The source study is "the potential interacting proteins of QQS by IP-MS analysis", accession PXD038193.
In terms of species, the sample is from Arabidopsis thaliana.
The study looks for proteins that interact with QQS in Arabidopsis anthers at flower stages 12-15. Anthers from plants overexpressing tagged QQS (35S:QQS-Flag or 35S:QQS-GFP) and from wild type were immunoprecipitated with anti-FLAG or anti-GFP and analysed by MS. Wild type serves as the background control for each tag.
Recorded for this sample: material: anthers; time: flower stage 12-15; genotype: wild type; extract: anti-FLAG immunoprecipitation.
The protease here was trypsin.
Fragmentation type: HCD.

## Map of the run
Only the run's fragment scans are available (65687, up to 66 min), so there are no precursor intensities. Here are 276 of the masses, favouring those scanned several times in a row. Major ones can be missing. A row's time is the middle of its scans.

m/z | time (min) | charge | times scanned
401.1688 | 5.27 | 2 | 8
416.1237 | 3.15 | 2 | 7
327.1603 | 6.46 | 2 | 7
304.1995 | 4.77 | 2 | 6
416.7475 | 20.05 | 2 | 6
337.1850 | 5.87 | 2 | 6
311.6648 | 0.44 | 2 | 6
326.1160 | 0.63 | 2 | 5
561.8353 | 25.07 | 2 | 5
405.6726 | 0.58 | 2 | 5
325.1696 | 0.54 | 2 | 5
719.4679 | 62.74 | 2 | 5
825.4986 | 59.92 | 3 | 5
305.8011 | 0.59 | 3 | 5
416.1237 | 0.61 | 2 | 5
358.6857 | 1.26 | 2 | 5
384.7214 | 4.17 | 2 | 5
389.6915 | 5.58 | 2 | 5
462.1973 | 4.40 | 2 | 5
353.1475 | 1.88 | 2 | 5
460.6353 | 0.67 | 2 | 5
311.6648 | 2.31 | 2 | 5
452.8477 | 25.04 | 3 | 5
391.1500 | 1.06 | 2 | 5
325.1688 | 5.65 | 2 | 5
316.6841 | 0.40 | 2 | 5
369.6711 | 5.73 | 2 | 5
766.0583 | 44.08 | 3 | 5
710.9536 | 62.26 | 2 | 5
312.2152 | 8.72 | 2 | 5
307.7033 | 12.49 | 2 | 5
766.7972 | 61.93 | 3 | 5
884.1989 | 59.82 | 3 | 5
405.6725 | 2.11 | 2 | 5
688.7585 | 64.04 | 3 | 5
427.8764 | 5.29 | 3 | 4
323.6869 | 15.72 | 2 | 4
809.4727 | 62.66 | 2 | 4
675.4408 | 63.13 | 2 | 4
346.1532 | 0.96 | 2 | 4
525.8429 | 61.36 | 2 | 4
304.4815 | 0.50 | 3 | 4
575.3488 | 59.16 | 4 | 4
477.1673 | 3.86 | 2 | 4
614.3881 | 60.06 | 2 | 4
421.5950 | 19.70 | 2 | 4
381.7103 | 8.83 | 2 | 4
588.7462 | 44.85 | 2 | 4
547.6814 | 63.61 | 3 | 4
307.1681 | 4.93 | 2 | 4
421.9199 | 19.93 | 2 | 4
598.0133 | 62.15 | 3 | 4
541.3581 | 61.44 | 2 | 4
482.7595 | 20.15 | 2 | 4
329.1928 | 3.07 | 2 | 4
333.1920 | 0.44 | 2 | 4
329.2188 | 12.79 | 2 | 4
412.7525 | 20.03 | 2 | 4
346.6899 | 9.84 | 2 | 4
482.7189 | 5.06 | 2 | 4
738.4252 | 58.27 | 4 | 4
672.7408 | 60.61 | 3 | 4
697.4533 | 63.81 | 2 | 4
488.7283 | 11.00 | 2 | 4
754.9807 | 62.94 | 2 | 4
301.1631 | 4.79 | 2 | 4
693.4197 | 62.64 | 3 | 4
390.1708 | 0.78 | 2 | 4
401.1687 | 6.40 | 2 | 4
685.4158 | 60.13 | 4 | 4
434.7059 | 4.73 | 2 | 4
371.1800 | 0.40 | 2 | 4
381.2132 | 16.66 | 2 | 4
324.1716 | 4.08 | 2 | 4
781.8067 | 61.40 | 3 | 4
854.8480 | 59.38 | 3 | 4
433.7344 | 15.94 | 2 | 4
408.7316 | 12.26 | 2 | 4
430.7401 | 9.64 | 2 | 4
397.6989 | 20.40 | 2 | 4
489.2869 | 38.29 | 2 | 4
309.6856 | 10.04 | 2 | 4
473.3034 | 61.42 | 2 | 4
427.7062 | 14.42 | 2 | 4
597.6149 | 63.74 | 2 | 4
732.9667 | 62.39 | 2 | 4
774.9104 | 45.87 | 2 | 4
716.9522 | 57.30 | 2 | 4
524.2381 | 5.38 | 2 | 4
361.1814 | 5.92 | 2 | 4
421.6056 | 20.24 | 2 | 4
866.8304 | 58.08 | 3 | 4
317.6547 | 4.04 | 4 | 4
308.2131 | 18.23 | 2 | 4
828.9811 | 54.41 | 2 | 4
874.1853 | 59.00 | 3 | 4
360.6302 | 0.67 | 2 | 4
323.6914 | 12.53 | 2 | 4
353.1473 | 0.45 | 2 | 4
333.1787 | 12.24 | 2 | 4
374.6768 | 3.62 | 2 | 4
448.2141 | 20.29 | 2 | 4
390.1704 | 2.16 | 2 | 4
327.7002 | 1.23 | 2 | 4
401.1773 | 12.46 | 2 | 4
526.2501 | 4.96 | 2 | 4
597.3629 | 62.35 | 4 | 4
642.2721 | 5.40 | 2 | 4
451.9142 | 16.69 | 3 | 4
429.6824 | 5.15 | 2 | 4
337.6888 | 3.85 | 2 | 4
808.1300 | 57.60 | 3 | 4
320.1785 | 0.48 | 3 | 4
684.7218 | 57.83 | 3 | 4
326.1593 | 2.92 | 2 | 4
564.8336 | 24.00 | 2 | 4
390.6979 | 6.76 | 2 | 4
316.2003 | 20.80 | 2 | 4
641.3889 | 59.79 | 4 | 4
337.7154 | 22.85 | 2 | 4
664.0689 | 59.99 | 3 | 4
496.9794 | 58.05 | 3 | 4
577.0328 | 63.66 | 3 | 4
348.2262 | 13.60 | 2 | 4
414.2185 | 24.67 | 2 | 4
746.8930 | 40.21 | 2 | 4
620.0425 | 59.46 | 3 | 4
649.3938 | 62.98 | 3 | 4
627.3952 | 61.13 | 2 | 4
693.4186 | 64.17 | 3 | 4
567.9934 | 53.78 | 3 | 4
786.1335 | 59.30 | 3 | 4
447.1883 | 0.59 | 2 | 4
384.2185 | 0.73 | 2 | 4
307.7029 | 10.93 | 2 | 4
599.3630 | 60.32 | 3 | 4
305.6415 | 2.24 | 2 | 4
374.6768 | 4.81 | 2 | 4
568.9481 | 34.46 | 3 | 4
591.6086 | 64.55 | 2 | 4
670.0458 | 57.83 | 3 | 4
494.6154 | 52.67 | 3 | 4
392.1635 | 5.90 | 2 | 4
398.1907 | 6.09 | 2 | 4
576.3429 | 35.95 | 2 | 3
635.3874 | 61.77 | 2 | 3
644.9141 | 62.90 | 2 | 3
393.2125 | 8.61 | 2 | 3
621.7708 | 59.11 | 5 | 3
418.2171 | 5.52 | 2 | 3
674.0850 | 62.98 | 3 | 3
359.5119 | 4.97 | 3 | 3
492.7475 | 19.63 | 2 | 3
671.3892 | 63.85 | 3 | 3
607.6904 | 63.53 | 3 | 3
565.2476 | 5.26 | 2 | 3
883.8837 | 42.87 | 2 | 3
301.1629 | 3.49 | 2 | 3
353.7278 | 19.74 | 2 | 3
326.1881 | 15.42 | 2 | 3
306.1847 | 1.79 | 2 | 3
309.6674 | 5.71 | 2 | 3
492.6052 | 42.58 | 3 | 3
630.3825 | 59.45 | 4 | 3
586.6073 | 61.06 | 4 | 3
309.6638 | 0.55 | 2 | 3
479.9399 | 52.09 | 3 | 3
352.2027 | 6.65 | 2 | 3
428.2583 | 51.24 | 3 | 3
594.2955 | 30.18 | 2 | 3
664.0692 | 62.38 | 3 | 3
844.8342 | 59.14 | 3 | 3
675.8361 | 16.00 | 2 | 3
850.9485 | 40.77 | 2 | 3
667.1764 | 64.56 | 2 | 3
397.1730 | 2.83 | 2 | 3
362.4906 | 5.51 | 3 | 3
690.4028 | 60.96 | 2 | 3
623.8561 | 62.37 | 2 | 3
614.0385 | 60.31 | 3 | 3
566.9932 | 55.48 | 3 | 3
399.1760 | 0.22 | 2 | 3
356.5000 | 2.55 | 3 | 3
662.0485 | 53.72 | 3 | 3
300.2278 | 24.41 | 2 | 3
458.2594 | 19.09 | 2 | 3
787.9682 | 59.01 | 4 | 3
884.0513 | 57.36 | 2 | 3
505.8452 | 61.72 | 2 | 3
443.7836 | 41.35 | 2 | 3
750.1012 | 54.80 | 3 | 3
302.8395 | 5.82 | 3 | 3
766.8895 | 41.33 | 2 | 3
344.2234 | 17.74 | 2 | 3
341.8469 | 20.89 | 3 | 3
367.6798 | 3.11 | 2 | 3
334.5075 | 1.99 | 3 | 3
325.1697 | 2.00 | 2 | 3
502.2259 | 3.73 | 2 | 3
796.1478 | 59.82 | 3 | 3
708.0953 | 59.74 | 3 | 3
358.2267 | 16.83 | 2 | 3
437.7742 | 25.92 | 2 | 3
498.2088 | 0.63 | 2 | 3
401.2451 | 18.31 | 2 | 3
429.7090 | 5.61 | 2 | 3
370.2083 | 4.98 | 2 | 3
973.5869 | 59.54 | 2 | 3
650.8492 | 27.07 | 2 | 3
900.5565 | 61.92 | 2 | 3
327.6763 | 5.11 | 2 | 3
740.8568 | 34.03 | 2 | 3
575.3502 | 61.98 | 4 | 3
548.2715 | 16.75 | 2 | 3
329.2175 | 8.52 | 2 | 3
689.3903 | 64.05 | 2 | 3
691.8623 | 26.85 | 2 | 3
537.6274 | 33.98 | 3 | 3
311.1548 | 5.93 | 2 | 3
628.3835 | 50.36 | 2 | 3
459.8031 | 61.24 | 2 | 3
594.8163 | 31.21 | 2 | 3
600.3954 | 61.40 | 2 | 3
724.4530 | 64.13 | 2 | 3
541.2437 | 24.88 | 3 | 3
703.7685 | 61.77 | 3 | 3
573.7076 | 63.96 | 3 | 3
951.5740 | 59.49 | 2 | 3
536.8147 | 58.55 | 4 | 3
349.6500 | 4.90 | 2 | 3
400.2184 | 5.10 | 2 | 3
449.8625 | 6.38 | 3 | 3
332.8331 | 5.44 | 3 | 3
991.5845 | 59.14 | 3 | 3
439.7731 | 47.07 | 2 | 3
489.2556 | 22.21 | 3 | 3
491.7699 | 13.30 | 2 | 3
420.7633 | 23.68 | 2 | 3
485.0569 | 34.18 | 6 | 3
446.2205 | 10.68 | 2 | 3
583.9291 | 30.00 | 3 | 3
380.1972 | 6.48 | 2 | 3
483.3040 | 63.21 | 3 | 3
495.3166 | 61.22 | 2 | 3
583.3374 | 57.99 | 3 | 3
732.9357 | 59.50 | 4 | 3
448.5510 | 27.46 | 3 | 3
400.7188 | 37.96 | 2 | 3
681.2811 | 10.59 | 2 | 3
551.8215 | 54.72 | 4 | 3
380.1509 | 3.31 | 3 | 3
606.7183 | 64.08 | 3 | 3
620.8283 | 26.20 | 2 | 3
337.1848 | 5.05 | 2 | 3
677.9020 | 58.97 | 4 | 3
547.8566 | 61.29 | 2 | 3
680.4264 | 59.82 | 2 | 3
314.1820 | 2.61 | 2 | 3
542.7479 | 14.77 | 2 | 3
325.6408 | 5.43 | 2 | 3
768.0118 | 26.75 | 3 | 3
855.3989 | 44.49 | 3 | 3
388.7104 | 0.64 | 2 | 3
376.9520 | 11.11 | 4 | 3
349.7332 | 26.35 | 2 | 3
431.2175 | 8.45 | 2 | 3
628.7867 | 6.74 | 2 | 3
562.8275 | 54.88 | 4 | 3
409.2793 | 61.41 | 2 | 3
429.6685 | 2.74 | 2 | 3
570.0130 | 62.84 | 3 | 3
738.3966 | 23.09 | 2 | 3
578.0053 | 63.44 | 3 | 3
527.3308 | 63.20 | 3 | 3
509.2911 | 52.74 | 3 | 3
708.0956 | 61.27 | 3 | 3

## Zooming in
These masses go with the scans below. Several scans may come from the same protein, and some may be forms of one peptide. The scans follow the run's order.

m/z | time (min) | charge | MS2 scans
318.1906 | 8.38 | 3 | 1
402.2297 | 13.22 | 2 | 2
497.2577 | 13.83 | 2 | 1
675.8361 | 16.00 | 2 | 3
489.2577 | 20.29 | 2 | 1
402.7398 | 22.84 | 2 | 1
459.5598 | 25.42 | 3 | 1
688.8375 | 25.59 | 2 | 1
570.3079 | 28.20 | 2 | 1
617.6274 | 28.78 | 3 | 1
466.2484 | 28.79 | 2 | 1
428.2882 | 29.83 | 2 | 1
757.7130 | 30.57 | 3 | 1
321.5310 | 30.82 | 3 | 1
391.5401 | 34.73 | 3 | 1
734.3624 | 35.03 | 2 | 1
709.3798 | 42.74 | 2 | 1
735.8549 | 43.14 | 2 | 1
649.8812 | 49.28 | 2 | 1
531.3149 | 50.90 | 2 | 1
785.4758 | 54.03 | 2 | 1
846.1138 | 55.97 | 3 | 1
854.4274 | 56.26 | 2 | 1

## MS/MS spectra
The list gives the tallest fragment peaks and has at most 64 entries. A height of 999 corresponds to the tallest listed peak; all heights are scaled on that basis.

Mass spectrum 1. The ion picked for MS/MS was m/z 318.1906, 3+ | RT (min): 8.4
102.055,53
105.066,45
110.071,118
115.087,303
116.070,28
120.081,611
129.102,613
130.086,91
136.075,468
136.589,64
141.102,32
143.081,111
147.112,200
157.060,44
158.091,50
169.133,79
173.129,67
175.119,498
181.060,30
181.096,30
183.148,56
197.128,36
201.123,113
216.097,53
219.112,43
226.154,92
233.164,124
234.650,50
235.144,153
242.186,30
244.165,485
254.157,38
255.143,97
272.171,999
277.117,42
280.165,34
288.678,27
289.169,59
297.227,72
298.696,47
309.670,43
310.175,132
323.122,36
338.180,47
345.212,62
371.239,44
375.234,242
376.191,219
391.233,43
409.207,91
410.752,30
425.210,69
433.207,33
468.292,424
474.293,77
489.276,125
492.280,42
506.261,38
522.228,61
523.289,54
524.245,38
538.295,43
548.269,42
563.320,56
Interpreted peaks:
immonium E: 102.055
y2^2: 136.589
y1-17: 158.091
y1: 175.119
a2: 216.097
y4^2: 234.650
y2-17: 255.143
y2: 272.171
y5^2: 298.696
y3: 371.239
y7-18^2: 410.752
y4: 468.292
ID: NELKPVPR, near certain

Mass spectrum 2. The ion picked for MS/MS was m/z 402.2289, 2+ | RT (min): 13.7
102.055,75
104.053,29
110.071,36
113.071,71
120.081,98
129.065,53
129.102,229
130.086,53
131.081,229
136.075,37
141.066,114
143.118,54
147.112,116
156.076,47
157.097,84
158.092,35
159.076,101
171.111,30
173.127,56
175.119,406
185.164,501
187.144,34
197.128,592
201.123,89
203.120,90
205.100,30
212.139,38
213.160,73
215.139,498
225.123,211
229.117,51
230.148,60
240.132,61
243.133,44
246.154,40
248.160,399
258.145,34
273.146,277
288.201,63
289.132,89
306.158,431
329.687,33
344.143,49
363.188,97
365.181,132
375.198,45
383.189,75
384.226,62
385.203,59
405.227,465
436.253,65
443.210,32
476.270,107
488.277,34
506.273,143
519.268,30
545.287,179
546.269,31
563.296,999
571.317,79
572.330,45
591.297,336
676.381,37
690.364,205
Interpreted peaks:
y1-18: 129.102
y1-17: 130.086
y1: 147.112
a2: 185.164
b2: 213.160
y2-18: 230.148
y2: 248.160
DLD internal: 344.143
y3: 363.188
VDLD internal: 443.210
y4: 476.270
y5: 591.297
y6: 690.364
ID: IVDLDTK, near certain

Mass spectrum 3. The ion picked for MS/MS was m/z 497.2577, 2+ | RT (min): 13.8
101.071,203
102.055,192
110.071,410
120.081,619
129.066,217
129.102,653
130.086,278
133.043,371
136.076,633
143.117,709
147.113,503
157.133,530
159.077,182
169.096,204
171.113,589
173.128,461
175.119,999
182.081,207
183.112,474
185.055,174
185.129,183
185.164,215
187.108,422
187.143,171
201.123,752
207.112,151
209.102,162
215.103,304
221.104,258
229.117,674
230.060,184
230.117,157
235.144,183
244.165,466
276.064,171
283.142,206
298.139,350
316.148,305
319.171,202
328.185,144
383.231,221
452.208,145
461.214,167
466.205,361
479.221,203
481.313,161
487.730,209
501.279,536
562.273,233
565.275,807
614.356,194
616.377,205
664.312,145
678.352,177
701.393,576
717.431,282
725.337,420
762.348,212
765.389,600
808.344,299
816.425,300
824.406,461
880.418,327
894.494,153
Interpreted peaks:
y1: 175.119
a2: 201.123
b2: 229.117
y5^2: 283.142
b3-18: 298.139
b3: 316.148
y3: 319.171
y4: 466.205
y5-64: 501.279
y5: 565.275
y6-64: 614.356
y6: 678.352
y7-64: 701.393
y7: 765.389
y8: 880.418
ID: LDSIVM[Oxidation]GSR, near certain

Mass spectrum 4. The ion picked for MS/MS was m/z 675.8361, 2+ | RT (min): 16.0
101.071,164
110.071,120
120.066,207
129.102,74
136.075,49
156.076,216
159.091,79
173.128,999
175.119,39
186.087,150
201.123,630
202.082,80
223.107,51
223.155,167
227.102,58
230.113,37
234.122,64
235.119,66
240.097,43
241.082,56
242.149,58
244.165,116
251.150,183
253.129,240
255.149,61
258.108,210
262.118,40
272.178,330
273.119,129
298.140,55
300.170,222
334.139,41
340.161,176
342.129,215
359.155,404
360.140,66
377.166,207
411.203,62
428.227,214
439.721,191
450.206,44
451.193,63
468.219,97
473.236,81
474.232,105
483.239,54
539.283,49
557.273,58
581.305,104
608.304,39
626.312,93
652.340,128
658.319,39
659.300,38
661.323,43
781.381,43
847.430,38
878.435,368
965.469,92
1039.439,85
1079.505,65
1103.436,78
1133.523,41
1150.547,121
Interpreted peaks:
immonium Q: 101.071
immonium H: 110.071
y1: 156.076
a2: 173.128
AN internal: 186.087
b2: 201.123
NS internal: 202.082
PE internal: 227.102
y2-18: 235.119
LQ internal: 242.149
a3: 244.165
y2: 253.129
ANS internal: 273.119
PEA internal: 298.140
y3: 340.161
y8^2: 439.721
y4-18: 450.206
y4-17: 451.193
y4: 468.219
b5: 473.236
y9-18^2: 474.232
y9^2: 483.239
PEALQ internal: 539.283
y5: 581.305
PEALQS internal: 626.312
y6: 652.340
y7: 781.381
y8: 878.435
y9: 965.469
y10: 1079.505
y11-17: 1133.523
y11: 1150.547
ID: TVANSPEALQSPH, near certain

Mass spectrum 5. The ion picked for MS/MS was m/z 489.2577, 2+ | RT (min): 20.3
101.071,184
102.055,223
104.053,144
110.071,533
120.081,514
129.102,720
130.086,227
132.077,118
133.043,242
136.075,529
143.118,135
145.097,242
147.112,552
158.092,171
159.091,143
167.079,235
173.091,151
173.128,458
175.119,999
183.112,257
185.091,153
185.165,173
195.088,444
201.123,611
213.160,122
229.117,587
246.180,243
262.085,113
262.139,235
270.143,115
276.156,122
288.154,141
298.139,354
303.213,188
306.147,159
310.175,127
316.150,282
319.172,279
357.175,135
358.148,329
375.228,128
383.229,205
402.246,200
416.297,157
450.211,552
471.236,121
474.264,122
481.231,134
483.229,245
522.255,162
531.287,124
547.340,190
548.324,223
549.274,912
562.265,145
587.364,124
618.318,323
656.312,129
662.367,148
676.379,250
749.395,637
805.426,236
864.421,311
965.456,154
Against scan 3, the neutral mass is about 16.00 Da lighter. The peaks in common include scan 3's b2, b3, y1 and y3. Shifted by that mass: that scan's y4 to 450.211, y5 to 549.274, y6 to 662.367, y7 to 749.395, y8 to 864.421.
Interpreted peaks:
immonium M: 104.053
y1-17: 158.092
y1: 175.119
a2: 201.123
b2: 229.117
a3: 288.154
b3-18: 298.139
b3: 316.150
y3: 319.172
y4: 450.211
y5: 549.274
y6: 662.367
y7: 749.395
y8: 864.421
ID: LDSIVMGSR, near certain
Apparently also in the isolation window: GHYLNATAGTC[Carbamidomethyl]EEMIKR [z=4] - b2 195.088, y2 303.213, b3 358.148, y3 416.297, b4 471.236, y4 547.340, b6 656.312, y5 676.379, y6 805.426, y7 965.456

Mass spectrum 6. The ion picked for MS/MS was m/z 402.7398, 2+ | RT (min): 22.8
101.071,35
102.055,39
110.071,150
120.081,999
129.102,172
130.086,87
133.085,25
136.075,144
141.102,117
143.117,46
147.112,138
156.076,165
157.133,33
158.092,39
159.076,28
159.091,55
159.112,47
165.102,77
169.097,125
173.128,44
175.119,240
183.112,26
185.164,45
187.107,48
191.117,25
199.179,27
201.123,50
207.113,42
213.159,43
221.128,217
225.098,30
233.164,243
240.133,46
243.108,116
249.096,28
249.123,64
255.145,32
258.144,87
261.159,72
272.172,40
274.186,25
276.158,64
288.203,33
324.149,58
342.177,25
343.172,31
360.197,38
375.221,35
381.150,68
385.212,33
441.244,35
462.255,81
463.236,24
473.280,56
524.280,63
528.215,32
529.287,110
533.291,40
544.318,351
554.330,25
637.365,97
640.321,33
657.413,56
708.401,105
Interpreted peaks:
immonium F: 120.081
y1-17: 158.092
y1: 175.119
a2: 233.164
b2: 261.159
y3-17: 343.172
y3: 360.197
y4: 473.280
y5: 544.318
ID: FLAINAR, very likely; FLNAAIR, long shot

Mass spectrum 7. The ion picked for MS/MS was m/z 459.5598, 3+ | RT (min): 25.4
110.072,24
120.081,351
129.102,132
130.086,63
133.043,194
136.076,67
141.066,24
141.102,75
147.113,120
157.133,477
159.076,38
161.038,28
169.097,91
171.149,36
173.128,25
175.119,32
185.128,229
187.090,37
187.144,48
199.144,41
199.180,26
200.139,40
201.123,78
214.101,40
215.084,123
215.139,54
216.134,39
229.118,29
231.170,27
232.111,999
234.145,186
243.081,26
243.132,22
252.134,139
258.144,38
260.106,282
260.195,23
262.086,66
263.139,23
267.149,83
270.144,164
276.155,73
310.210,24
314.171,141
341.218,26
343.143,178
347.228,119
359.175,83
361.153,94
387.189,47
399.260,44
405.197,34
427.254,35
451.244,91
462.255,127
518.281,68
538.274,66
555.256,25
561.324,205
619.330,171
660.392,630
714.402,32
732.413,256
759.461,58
Interpreted peaks:
immonium H: 110.072
immonium F: 120.081
y1: 175.119
a2: 267.149
y4: 538.274
ID: FFLGTDSAPHER, toss-up; KSKNDGNDEIEK, long shot
Apparently also in the isolation window: ALLTLEEK [z=2] - y1 147.113, b2 185.128, y2 276.155, b4 399.260, y3 405.197, y4 518.281, y5 619.330, y6 732.413

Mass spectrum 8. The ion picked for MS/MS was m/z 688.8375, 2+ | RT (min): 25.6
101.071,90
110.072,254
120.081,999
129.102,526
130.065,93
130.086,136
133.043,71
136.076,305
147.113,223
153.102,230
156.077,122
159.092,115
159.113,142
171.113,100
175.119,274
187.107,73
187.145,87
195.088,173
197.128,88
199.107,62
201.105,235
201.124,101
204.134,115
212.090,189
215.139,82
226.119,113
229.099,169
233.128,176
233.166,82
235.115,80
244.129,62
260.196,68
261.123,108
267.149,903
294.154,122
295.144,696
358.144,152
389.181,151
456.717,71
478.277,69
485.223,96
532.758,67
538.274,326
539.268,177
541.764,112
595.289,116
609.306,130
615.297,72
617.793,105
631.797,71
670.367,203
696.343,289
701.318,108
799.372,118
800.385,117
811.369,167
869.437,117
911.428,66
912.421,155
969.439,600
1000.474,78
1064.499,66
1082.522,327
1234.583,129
Interpreted peaks:
immonium H: 110.072
immonium F: 120.081
LG internal: 171.113
y1: 175.119
a2: 267.149
b2: 295.144
y8^2: 456.717
y9^2: 485.223
y10-18^2: 532.758
y4: 538.274
y10^2: 541.764
y5: 609.306
y11^2: 615.297
y6: 696.343
y7: 811.369
y8: 912.421
y9: 969.439
y10: 1082.522
ID: FFLGTDSAPHER, near certain

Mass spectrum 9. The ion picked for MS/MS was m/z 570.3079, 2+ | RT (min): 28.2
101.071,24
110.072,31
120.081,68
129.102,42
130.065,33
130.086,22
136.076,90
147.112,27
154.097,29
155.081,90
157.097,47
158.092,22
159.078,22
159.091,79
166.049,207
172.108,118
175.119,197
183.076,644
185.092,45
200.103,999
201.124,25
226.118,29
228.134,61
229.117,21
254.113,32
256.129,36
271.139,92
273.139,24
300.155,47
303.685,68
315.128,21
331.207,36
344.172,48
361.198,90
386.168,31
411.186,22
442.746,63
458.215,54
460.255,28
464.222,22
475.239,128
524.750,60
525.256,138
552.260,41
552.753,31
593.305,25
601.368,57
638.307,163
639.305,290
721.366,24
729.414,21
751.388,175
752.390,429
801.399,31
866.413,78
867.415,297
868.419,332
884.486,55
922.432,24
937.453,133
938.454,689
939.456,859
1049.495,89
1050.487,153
Interpreted peaks: no assignments
ID: unidentified

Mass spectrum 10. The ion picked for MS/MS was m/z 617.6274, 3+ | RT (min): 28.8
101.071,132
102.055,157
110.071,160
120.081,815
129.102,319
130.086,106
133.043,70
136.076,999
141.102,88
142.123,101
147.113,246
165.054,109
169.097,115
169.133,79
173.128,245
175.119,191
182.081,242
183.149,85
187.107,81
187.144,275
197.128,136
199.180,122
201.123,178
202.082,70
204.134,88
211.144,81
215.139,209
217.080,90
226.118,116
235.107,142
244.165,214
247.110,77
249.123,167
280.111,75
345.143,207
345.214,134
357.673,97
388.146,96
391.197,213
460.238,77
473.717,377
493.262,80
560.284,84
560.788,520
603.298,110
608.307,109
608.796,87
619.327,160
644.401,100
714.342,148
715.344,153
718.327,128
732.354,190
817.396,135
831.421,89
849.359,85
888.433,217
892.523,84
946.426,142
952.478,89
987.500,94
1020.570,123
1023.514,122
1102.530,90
Interpreted peaks:
immonium Q: 101.071
immonium H: 110.071
immonium F: 120.081
immonium Y: 136.076
y1: 175.119
a2: 187.144
b2-18: 197.128
b2: 215.139
SNAD internal: 388.146
y4: 603.298
y5: 718.327
y6: 817.396
y7: 888.433
y8: 987.500
y9: 1102.530
ID: ITDFSNADVAVDQYHR, near certain

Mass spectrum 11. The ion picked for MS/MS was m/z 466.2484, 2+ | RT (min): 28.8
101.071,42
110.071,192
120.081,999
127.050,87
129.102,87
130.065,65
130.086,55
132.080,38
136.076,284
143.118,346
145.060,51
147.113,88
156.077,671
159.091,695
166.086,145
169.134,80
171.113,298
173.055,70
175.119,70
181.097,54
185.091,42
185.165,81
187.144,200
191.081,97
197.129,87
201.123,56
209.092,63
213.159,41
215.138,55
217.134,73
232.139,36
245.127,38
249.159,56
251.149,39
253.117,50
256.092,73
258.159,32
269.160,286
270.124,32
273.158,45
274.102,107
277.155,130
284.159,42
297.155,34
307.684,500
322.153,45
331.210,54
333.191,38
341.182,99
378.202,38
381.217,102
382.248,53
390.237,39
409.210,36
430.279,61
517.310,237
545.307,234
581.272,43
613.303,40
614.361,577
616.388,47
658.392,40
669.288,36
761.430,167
Interpreted peaks:
immonium H: 110.071
immonium Y: 136.076
a2: 145.060
y1: 156.077
b2: 173.055
y2-18: 251.149
b3-18: 256.092
y2: 269.160
y4^2: 273.158
b3: 274.102
TIY internal: 378.202
y3: 382.248
IYI internal: 390.237
y4: 545.307
y5: 658.392
ID: GDTIYIIH, near certain

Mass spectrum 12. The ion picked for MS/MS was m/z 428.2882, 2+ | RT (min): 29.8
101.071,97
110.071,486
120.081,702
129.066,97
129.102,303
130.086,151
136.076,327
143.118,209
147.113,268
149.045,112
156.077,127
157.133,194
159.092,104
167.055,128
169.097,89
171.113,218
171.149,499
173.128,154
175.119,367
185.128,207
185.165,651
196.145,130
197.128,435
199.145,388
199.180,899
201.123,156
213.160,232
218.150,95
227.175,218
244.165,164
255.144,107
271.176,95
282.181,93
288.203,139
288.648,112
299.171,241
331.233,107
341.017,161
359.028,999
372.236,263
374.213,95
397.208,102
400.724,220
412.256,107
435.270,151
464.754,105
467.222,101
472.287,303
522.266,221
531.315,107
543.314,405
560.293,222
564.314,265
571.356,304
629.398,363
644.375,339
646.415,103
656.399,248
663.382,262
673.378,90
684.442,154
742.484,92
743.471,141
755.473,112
Interpreted peaks:
y1-18: 129.102
y1-17: 130.086
y1: 147.113
a2: 199.180
y2-17: 201.123
y2: 218.150
b2: 227.175
y3: 331.233
b4: 412.256
y6: 629.398
y7: 742.484
ID: LINALLAK, very likely

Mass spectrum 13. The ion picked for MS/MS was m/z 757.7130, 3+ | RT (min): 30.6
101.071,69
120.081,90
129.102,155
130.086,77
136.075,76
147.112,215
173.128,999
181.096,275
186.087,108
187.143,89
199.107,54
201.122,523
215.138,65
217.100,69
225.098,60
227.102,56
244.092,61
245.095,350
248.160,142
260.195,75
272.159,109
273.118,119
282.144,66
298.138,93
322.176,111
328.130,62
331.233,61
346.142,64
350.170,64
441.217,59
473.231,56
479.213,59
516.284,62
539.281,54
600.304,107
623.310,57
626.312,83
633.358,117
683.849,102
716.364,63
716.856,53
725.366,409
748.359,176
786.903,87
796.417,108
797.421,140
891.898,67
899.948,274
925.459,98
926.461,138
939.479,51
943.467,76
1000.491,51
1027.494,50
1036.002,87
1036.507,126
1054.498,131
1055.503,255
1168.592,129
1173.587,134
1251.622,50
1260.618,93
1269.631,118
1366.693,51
Relative to scan 4, this peptide measures about 920.46 Da heavier. The peaks in common include that scan's b2 and b5. Shifted by that mass, divided by the ion's charge: scan 4's y2 to 1173.587 (y11 here), y3 to 1260.618 (y12 here), y8^2 to 899.948 (y17^2 here), y9^2 to 943.467 (y18^2 here).
Interpreted peaks:
immonium Q: 101.071
immonium F: 120.081
y1-18: 129.102
y1-17: 130.086
y1: 147.112
a2: 173.128
b2: 201.122
y2: 260.195
b3: 272.159
ANS internal: 273.118
PEA internal: 298.138
y3: 331.233
b5: 473.231
PEALQ internal: 539.281
PEALQS internal: 626.312
y15^2: 786.903
y17^2: 899.948
y9: 939.479
y18^2: 943.467
y19^2: 1000.491
y20-17^2: 1027.494
y20^2: 1036.002
y20^2 13C: 1036.507
b21-17^2: 1054.498
y11: 1173.587
y12: 1260.618
ID: TVANSPEALQSPHSSESAFALK, near certain

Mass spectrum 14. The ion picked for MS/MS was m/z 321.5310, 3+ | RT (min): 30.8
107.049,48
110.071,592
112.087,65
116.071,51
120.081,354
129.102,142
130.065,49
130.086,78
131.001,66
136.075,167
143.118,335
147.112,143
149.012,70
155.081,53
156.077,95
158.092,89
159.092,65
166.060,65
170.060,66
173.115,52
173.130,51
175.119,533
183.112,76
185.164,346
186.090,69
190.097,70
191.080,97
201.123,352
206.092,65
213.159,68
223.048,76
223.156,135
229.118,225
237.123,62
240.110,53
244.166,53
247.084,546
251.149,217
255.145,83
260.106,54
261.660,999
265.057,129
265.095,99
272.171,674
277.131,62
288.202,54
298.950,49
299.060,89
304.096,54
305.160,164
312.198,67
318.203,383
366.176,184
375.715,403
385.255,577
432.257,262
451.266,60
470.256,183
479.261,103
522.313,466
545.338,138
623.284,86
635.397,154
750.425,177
Interpreted peaks:
immonium H: 110.071
immonium R-17: 112.087
y1-17: 158.092
y1: 175.119
a2: 185.164
ID-28 internal: 201.123
b2: 213.159
LH-28 internal: 223.156
ID internal: 229.118
LH internal: 251.149
y2-17: 255.145
y4^2: 261.660
y2: 272.171
y5^2: 318.203
DLH internal: 366.176
y6^2: 375.715
y3: 385.255
y7^2: 432.257
IDLH internal: 479.261
y4: 522.313
y5: 635.397
y6: 750.425
ID: VIDLHIPR, near certain

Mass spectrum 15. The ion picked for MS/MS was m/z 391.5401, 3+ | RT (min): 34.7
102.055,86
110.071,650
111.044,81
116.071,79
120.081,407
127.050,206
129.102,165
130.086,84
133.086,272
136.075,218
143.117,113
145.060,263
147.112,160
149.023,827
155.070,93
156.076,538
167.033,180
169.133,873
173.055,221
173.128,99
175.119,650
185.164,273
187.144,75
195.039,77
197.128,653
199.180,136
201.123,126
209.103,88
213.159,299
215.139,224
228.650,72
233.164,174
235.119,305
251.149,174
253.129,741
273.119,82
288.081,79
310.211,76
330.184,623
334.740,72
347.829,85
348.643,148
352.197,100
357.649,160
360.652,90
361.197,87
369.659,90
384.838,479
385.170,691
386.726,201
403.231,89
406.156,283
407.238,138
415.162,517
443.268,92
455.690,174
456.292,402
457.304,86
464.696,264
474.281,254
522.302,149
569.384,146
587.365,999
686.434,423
Interpreted peaks:
immonium H: 110.071
a2: 145.060
y1: 156.076
b2: 173.055
y2-18: 235.119
y2: 253.129
b3: 288.081
y6^2: 330.184
y3: 352.197
y7^2: 386.726
HAVV internal: 407.238
y8^2: 443.268
y5: 522.302
ID: DGDLLHAVVPH, near certain

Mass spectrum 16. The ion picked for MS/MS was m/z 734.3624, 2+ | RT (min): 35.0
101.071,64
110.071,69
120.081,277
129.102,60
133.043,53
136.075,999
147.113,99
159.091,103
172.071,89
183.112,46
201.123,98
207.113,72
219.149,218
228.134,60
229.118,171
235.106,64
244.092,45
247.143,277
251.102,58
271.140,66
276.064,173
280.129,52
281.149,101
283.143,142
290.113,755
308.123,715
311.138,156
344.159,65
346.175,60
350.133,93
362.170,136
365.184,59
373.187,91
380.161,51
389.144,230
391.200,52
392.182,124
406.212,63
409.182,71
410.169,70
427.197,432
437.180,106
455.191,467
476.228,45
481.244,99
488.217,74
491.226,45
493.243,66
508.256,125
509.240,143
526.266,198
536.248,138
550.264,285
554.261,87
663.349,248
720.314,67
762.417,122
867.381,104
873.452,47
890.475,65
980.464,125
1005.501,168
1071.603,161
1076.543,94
Interpreted peaks:
immonium Q: 101.071
y1-18: 129.102
immonium C(cam): 133.043
immonium Y: 136.075
y1: 147.113
a2: 201.123
b2: 229.118
DYA internal: 350.133
b3: 392.182
y3: 406.212
y4: 493.243
y5: 550.264
y6: 663.349
y7: 762.417
y8-17: 873.452
y8: 890.475
y9: 1005.501
y10: 1076.543
ID: LDYADQVLGSC[Carbamidomethyl]VK, near certain

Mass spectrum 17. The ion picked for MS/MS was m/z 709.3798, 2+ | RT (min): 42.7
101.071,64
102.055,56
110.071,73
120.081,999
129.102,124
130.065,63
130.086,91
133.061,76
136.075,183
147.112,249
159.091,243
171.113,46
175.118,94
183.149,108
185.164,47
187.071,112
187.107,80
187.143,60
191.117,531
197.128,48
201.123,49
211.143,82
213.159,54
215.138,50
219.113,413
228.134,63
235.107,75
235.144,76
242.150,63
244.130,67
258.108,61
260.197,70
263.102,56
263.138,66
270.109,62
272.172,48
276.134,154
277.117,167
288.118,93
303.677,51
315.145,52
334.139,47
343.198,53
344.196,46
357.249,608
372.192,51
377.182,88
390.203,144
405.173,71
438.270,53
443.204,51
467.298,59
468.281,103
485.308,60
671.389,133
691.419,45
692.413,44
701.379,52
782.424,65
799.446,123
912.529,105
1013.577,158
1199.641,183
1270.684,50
Interpreted peaks:
immonium Q: 101.071
immonium E: 102.055
immonium F: 120.081
y1-18: 129.102
y1-17: 130.086
y1: 147.112
immonium W: 159.091
PL-28 internal: 183.149
GE internal: 187.071
TL-28 internal: 187.143
a2: 191.117
TL-18 internal: 197.128
PL internal: 211.143
TL internal: 215.138
b2: 219.113
LQ internal: 242.150
AGE internal: 258.108
y2: 260.197
GET-18 internal: 270.109
b3: 276.134
GET internal: 288.118
QW internal: 315.145
TLQ internal: 343.198
y3: 357.249
a4: 377.182
b4: 405.173
QWQ internal: 443.204
y4-18: 467.298
y4-17: 468.281
y4: 485.308
y5: 671.389
y6-17: 782.424
y6: 799.446
y7: 912.529
y8: 1013.577
y10: 1199.641
y11: 1270.684
ID: FAGETLQWQPLK, near certain

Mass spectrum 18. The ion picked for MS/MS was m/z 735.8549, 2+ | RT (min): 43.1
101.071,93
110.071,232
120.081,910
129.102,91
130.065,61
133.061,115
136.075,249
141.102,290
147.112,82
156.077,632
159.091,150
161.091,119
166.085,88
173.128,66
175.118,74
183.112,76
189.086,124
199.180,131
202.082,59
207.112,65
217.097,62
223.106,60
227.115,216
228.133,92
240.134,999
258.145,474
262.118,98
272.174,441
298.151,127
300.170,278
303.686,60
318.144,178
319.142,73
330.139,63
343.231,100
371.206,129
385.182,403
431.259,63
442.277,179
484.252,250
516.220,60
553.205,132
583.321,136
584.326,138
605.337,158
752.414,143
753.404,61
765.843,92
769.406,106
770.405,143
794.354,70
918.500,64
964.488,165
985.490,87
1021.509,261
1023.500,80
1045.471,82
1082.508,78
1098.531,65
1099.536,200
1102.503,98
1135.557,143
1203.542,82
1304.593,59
Interpreted peaks:
immonium F: 120.081
immonium Y: 136.075
a2: 161.091
y1: 175.118
b2: 189.086
y2: 272.174
b3-18: 318.144
FNG internal: 319.142
y4: 442.277
y5: 605.337
y6: 752.414
y8: 964.488
y9: 1021.509
y10: 1135.557
ID: TSFNGPDFYGLPR, near certain

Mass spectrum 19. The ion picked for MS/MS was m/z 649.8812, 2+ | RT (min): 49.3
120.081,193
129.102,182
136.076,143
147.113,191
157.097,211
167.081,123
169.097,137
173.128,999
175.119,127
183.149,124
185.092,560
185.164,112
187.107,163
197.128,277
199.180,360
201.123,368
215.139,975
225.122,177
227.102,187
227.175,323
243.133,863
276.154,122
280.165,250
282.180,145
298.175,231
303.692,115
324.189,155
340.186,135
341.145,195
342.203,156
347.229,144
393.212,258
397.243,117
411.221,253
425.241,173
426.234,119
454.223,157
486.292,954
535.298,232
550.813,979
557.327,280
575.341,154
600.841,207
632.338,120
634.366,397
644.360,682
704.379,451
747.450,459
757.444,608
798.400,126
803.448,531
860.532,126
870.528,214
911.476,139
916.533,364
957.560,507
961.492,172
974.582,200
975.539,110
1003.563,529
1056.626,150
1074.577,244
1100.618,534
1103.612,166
Interpreted peaks:
y1-18: 129.102
y1: 147.113
a2: 215.139
b2-18: 225.122
b2: 243.133
y2: 276.154
APL internal: 282.180
b3-18: 324.189
PLE internal: 340.186
b3: 342.203
b4-18: 411.221
y4: 486.292
y5: 557.327
y6: 644.360
y7: 757.444
y8: 870.528
y9: 957.560
y10: 1056.626
ID: ELVSLLSAPLEK, near certain

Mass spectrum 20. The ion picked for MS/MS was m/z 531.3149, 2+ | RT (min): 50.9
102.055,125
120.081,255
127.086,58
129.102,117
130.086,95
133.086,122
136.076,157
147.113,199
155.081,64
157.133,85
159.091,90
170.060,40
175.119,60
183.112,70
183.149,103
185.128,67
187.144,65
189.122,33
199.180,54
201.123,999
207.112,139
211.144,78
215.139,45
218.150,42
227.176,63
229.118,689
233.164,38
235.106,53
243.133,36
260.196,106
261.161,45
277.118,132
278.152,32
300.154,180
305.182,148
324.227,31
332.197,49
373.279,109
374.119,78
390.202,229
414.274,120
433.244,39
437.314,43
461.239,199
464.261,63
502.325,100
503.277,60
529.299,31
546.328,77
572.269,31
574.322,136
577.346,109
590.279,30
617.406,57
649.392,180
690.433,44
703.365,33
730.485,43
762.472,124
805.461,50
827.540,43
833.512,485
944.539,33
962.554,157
Interpreted peaks:
immonium E: 102.055
immonium F: 120.081
y1-18: 129.102
y1-17: 130.086
y1: 147.113
AL-28 internal: 157.133
AL internal: 185.128
LI-28 internal: 199.180
a2: 201.123
EL-28 internal: 215.139
LI internal: 227.176
b2: 229.118
LF-28 internal: 233.164
EL internal: 243.133
y2: 260.196
LF internal: 261.161
FE internal: 277.118
b3: 300.154
ALF internal: 332.197
y3: 373.279
LFE internal: 390.202
EALF internal: 461.239
y4: 502.325
y5: 649.392
y6: 762.472
y7: 833.512
y8-18: 944.539
y8: 962.554
ID: VEALFELIK, near certain

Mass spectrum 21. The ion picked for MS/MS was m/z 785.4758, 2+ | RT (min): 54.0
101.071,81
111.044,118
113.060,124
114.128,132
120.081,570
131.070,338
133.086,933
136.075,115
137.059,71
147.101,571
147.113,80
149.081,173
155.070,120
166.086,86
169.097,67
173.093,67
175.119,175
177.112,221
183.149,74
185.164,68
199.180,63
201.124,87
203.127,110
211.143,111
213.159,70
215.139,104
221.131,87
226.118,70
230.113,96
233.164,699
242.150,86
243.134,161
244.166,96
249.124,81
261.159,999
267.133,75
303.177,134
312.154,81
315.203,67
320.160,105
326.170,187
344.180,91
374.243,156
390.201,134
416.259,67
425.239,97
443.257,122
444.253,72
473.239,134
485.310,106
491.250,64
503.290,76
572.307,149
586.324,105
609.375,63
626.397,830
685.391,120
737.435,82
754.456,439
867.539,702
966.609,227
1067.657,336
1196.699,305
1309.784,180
Interpreted peaks:
immonium Q: 101.071
immonium F: 120.081
y1: 175.119
PL-28 internal: 183.149
VL-28 internal: 185.164
TV internal: 201.124
PL internal: 211.143
VL internal: 213.159
IE-28 internal: 215.139
QP internal: 226.118
a2: 233.164
LQ internal: 242.150
IE internal: 243.134
b2: 261.159
y2: 303.177
IET-18 internal: 326.170
IET internal: 344.180
b3: 374.243
FIE internal: 390.201
y3: 416.259
FIET internal: 491.250
b4: 503.290
b5-18: 586.324
y5-17: 609.375
y5: 626.397
b6-18: 685.391
y6-17: 737.435
y6: 754.456
y7: 867.539
y8: 966.609
y9: 1067.657
y10: 1196.699
y11: 1309.784
ID: IFIETVLQPLIQR, near certain

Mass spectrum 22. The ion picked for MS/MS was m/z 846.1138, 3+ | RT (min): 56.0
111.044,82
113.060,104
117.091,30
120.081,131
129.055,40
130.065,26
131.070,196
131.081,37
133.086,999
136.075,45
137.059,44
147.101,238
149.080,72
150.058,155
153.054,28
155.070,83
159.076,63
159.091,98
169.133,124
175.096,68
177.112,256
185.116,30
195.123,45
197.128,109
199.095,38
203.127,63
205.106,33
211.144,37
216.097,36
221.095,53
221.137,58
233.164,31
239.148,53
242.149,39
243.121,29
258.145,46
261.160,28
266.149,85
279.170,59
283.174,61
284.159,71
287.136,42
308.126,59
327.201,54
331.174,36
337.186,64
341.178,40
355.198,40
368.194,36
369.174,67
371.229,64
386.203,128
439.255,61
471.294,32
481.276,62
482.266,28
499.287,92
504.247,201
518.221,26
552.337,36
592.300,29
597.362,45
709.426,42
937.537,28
Interpreted peaks:
y1: 150.058
immonium W: 159.091
b2: 216.097
y2: 221.095
SAV internal: 258.145
PVS-18 internal: 266.149
PVS internal: 284.159
b3: 287.136
y3: 308.126
PVSA internal: 355.198
b4-18: 368.194
b4-17: 369.174
SAVI internal: 371.229
b4: 386.203
PLLD internal: 439.255
a5: 471.294
b5-18: 481.276
b5: 499.287
y5: 504.247
PLLDL internal: 552.337
b7: 709.426
b9: 937.537
ID: QSAVIPLLDLAQQQNGGWLPVSAM, very likely

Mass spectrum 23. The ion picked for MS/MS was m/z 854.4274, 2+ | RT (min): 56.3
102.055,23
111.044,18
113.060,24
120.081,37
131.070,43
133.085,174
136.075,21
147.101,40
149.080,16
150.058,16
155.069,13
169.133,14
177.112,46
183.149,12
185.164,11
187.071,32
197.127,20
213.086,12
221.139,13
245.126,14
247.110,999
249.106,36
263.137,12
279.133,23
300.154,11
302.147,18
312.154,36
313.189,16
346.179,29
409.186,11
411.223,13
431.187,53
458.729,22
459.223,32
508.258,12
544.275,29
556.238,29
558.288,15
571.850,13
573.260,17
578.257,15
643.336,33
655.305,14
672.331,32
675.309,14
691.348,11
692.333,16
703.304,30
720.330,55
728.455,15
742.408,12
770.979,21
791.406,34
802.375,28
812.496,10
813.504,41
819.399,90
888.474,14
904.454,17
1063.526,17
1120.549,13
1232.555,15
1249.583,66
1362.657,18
Interpreted peaks:
immonium E: 102.055
immonium F: 120.081
y1: 150.058
a2: 169.133
GE internal: 187.071
b2: 197.127
PD internal: 213.086
FP internal: 245.126
y2: 247.110
GEI internal: 300.154
PFG internal: 302.147
b3: 312.154
y3: 346.179
FNF internal: 409.186
b4: 411.223
PFGE internal: 431.187
PDVF internal: 459.223
PFGEI internal: 544.275
b5: 558.288
PDVFN internal: 573.260
b6-17: 655.305
b6: 672.331
PDVFNF internal: 720.330
a7: 791.406
b7-17: 802.375
b7: 819.399
b9: 1063.526
b10: 1120.549
b11-17: 1232.555
b11: 1249.583
b12: 1362.657
ID: VPDVFNFPFGEIVPM, near certain

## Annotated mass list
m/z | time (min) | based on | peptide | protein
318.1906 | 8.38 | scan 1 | NELKPVPR | DUF3700 domain-containing protein (A0A178U6D3)
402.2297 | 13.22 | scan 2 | IVDLDTK | RPS19C
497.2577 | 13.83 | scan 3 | LDSIVM[Oxidation]GSR | hypothetical protein (A0A384LEC5)
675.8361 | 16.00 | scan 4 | TVANSPEALQSPH | DUF3700 domain-containing protein (A0A178U6D3)
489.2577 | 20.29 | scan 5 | LDSIVMGSR | hypothetical protein (A0A384LEC5)
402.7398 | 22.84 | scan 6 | FLAINAR | Protein RETICULATA-RELATED 1, chloroplastic (A0A654G4D5)
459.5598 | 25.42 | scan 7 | FFLGTDSAPHER (uncertain) | PYR4, if the peptide is right
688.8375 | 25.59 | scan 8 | FFLGTDSAPHER | PYR4
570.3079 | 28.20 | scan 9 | not assigned | -
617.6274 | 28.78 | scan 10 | ITDFSNADVAVDQYHR | BGLU40
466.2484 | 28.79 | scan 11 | GDTIYIIH | hypothetical protein (A0A384LEC5)
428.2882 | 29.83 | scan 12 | LINALLAK | BGLU40 (or a close relative)
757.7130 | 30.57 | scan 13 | TVANSPEALQSPHSSESAFALK | DUF3700 domain-containing protein (A0A178U6D3)
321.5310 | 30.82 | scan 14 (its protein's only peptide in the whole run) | VIDLHIPR | At4g10100 (Q8GW25) (rests on one peptide)
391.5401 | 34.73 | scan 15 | DGDLLHAVVPH | PYR4
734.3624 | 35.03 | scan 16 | LDYADQVLGSC[Carbamidomethyl]VK | VPS35A
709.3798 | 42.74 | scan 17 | FAGETLQWQPLK | PYR4
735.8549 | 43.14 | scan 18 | TSFNGPDFYGLPR | PYR4
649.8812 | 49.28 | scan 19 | ELVSLLSAPLEK | VPS35A
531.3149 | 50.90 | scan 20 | VEALFELIK | VPS35A
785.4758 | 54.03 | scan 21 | IFIETVLQPLIQR | PYR4
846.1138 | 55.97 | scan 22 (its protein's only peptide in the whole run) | QSAVIPLLDLAQQQNGGWLPVSAM | At4g02580 (rests on one peptide)
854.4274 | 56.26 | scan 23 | VPDVFNFPFGEIVPM | PYR4

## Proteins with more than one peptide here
- Scans 1, 4 and 13: 3 peptides of DUF3700 domain-containing protein (At5g43830, A0A178U6D3). These scans cover residues 8-29 and 206-213 of its 251 residues.
- Scans 3, 5 and 11: 2 peptides of hypothetical protein (AXX17_At3g48390, A0A384LEC5). These scans cover residues 32-39 and 120-128 of its 160 residues.
- Scans 8, 15, 17, 18, 21 and 23: 6 peptides of Dihydroorotase, mitochondrial (PYR4, O04904). These scans cover residues 49-59, 184-196, 275-286, 325-337 and 351-377 of its 377 residues. Scan 7 may belong here too.
- Scans 10 and 12: 2 peptides of Beta-glucosidase 40 (BGLU40, Q9FZE0). These scans cover residues 76-91 and 135-142 of its 510 residues. 1 of the peptides could also come from a close relative.
- Scans 16, 19 and 20: 3 peptides of Vacuolar protein sorting-associated protein 35A (VPS35A, Q7X659). These scans cover residues 363-375, 391-402 and 451-459 of its 787 residues.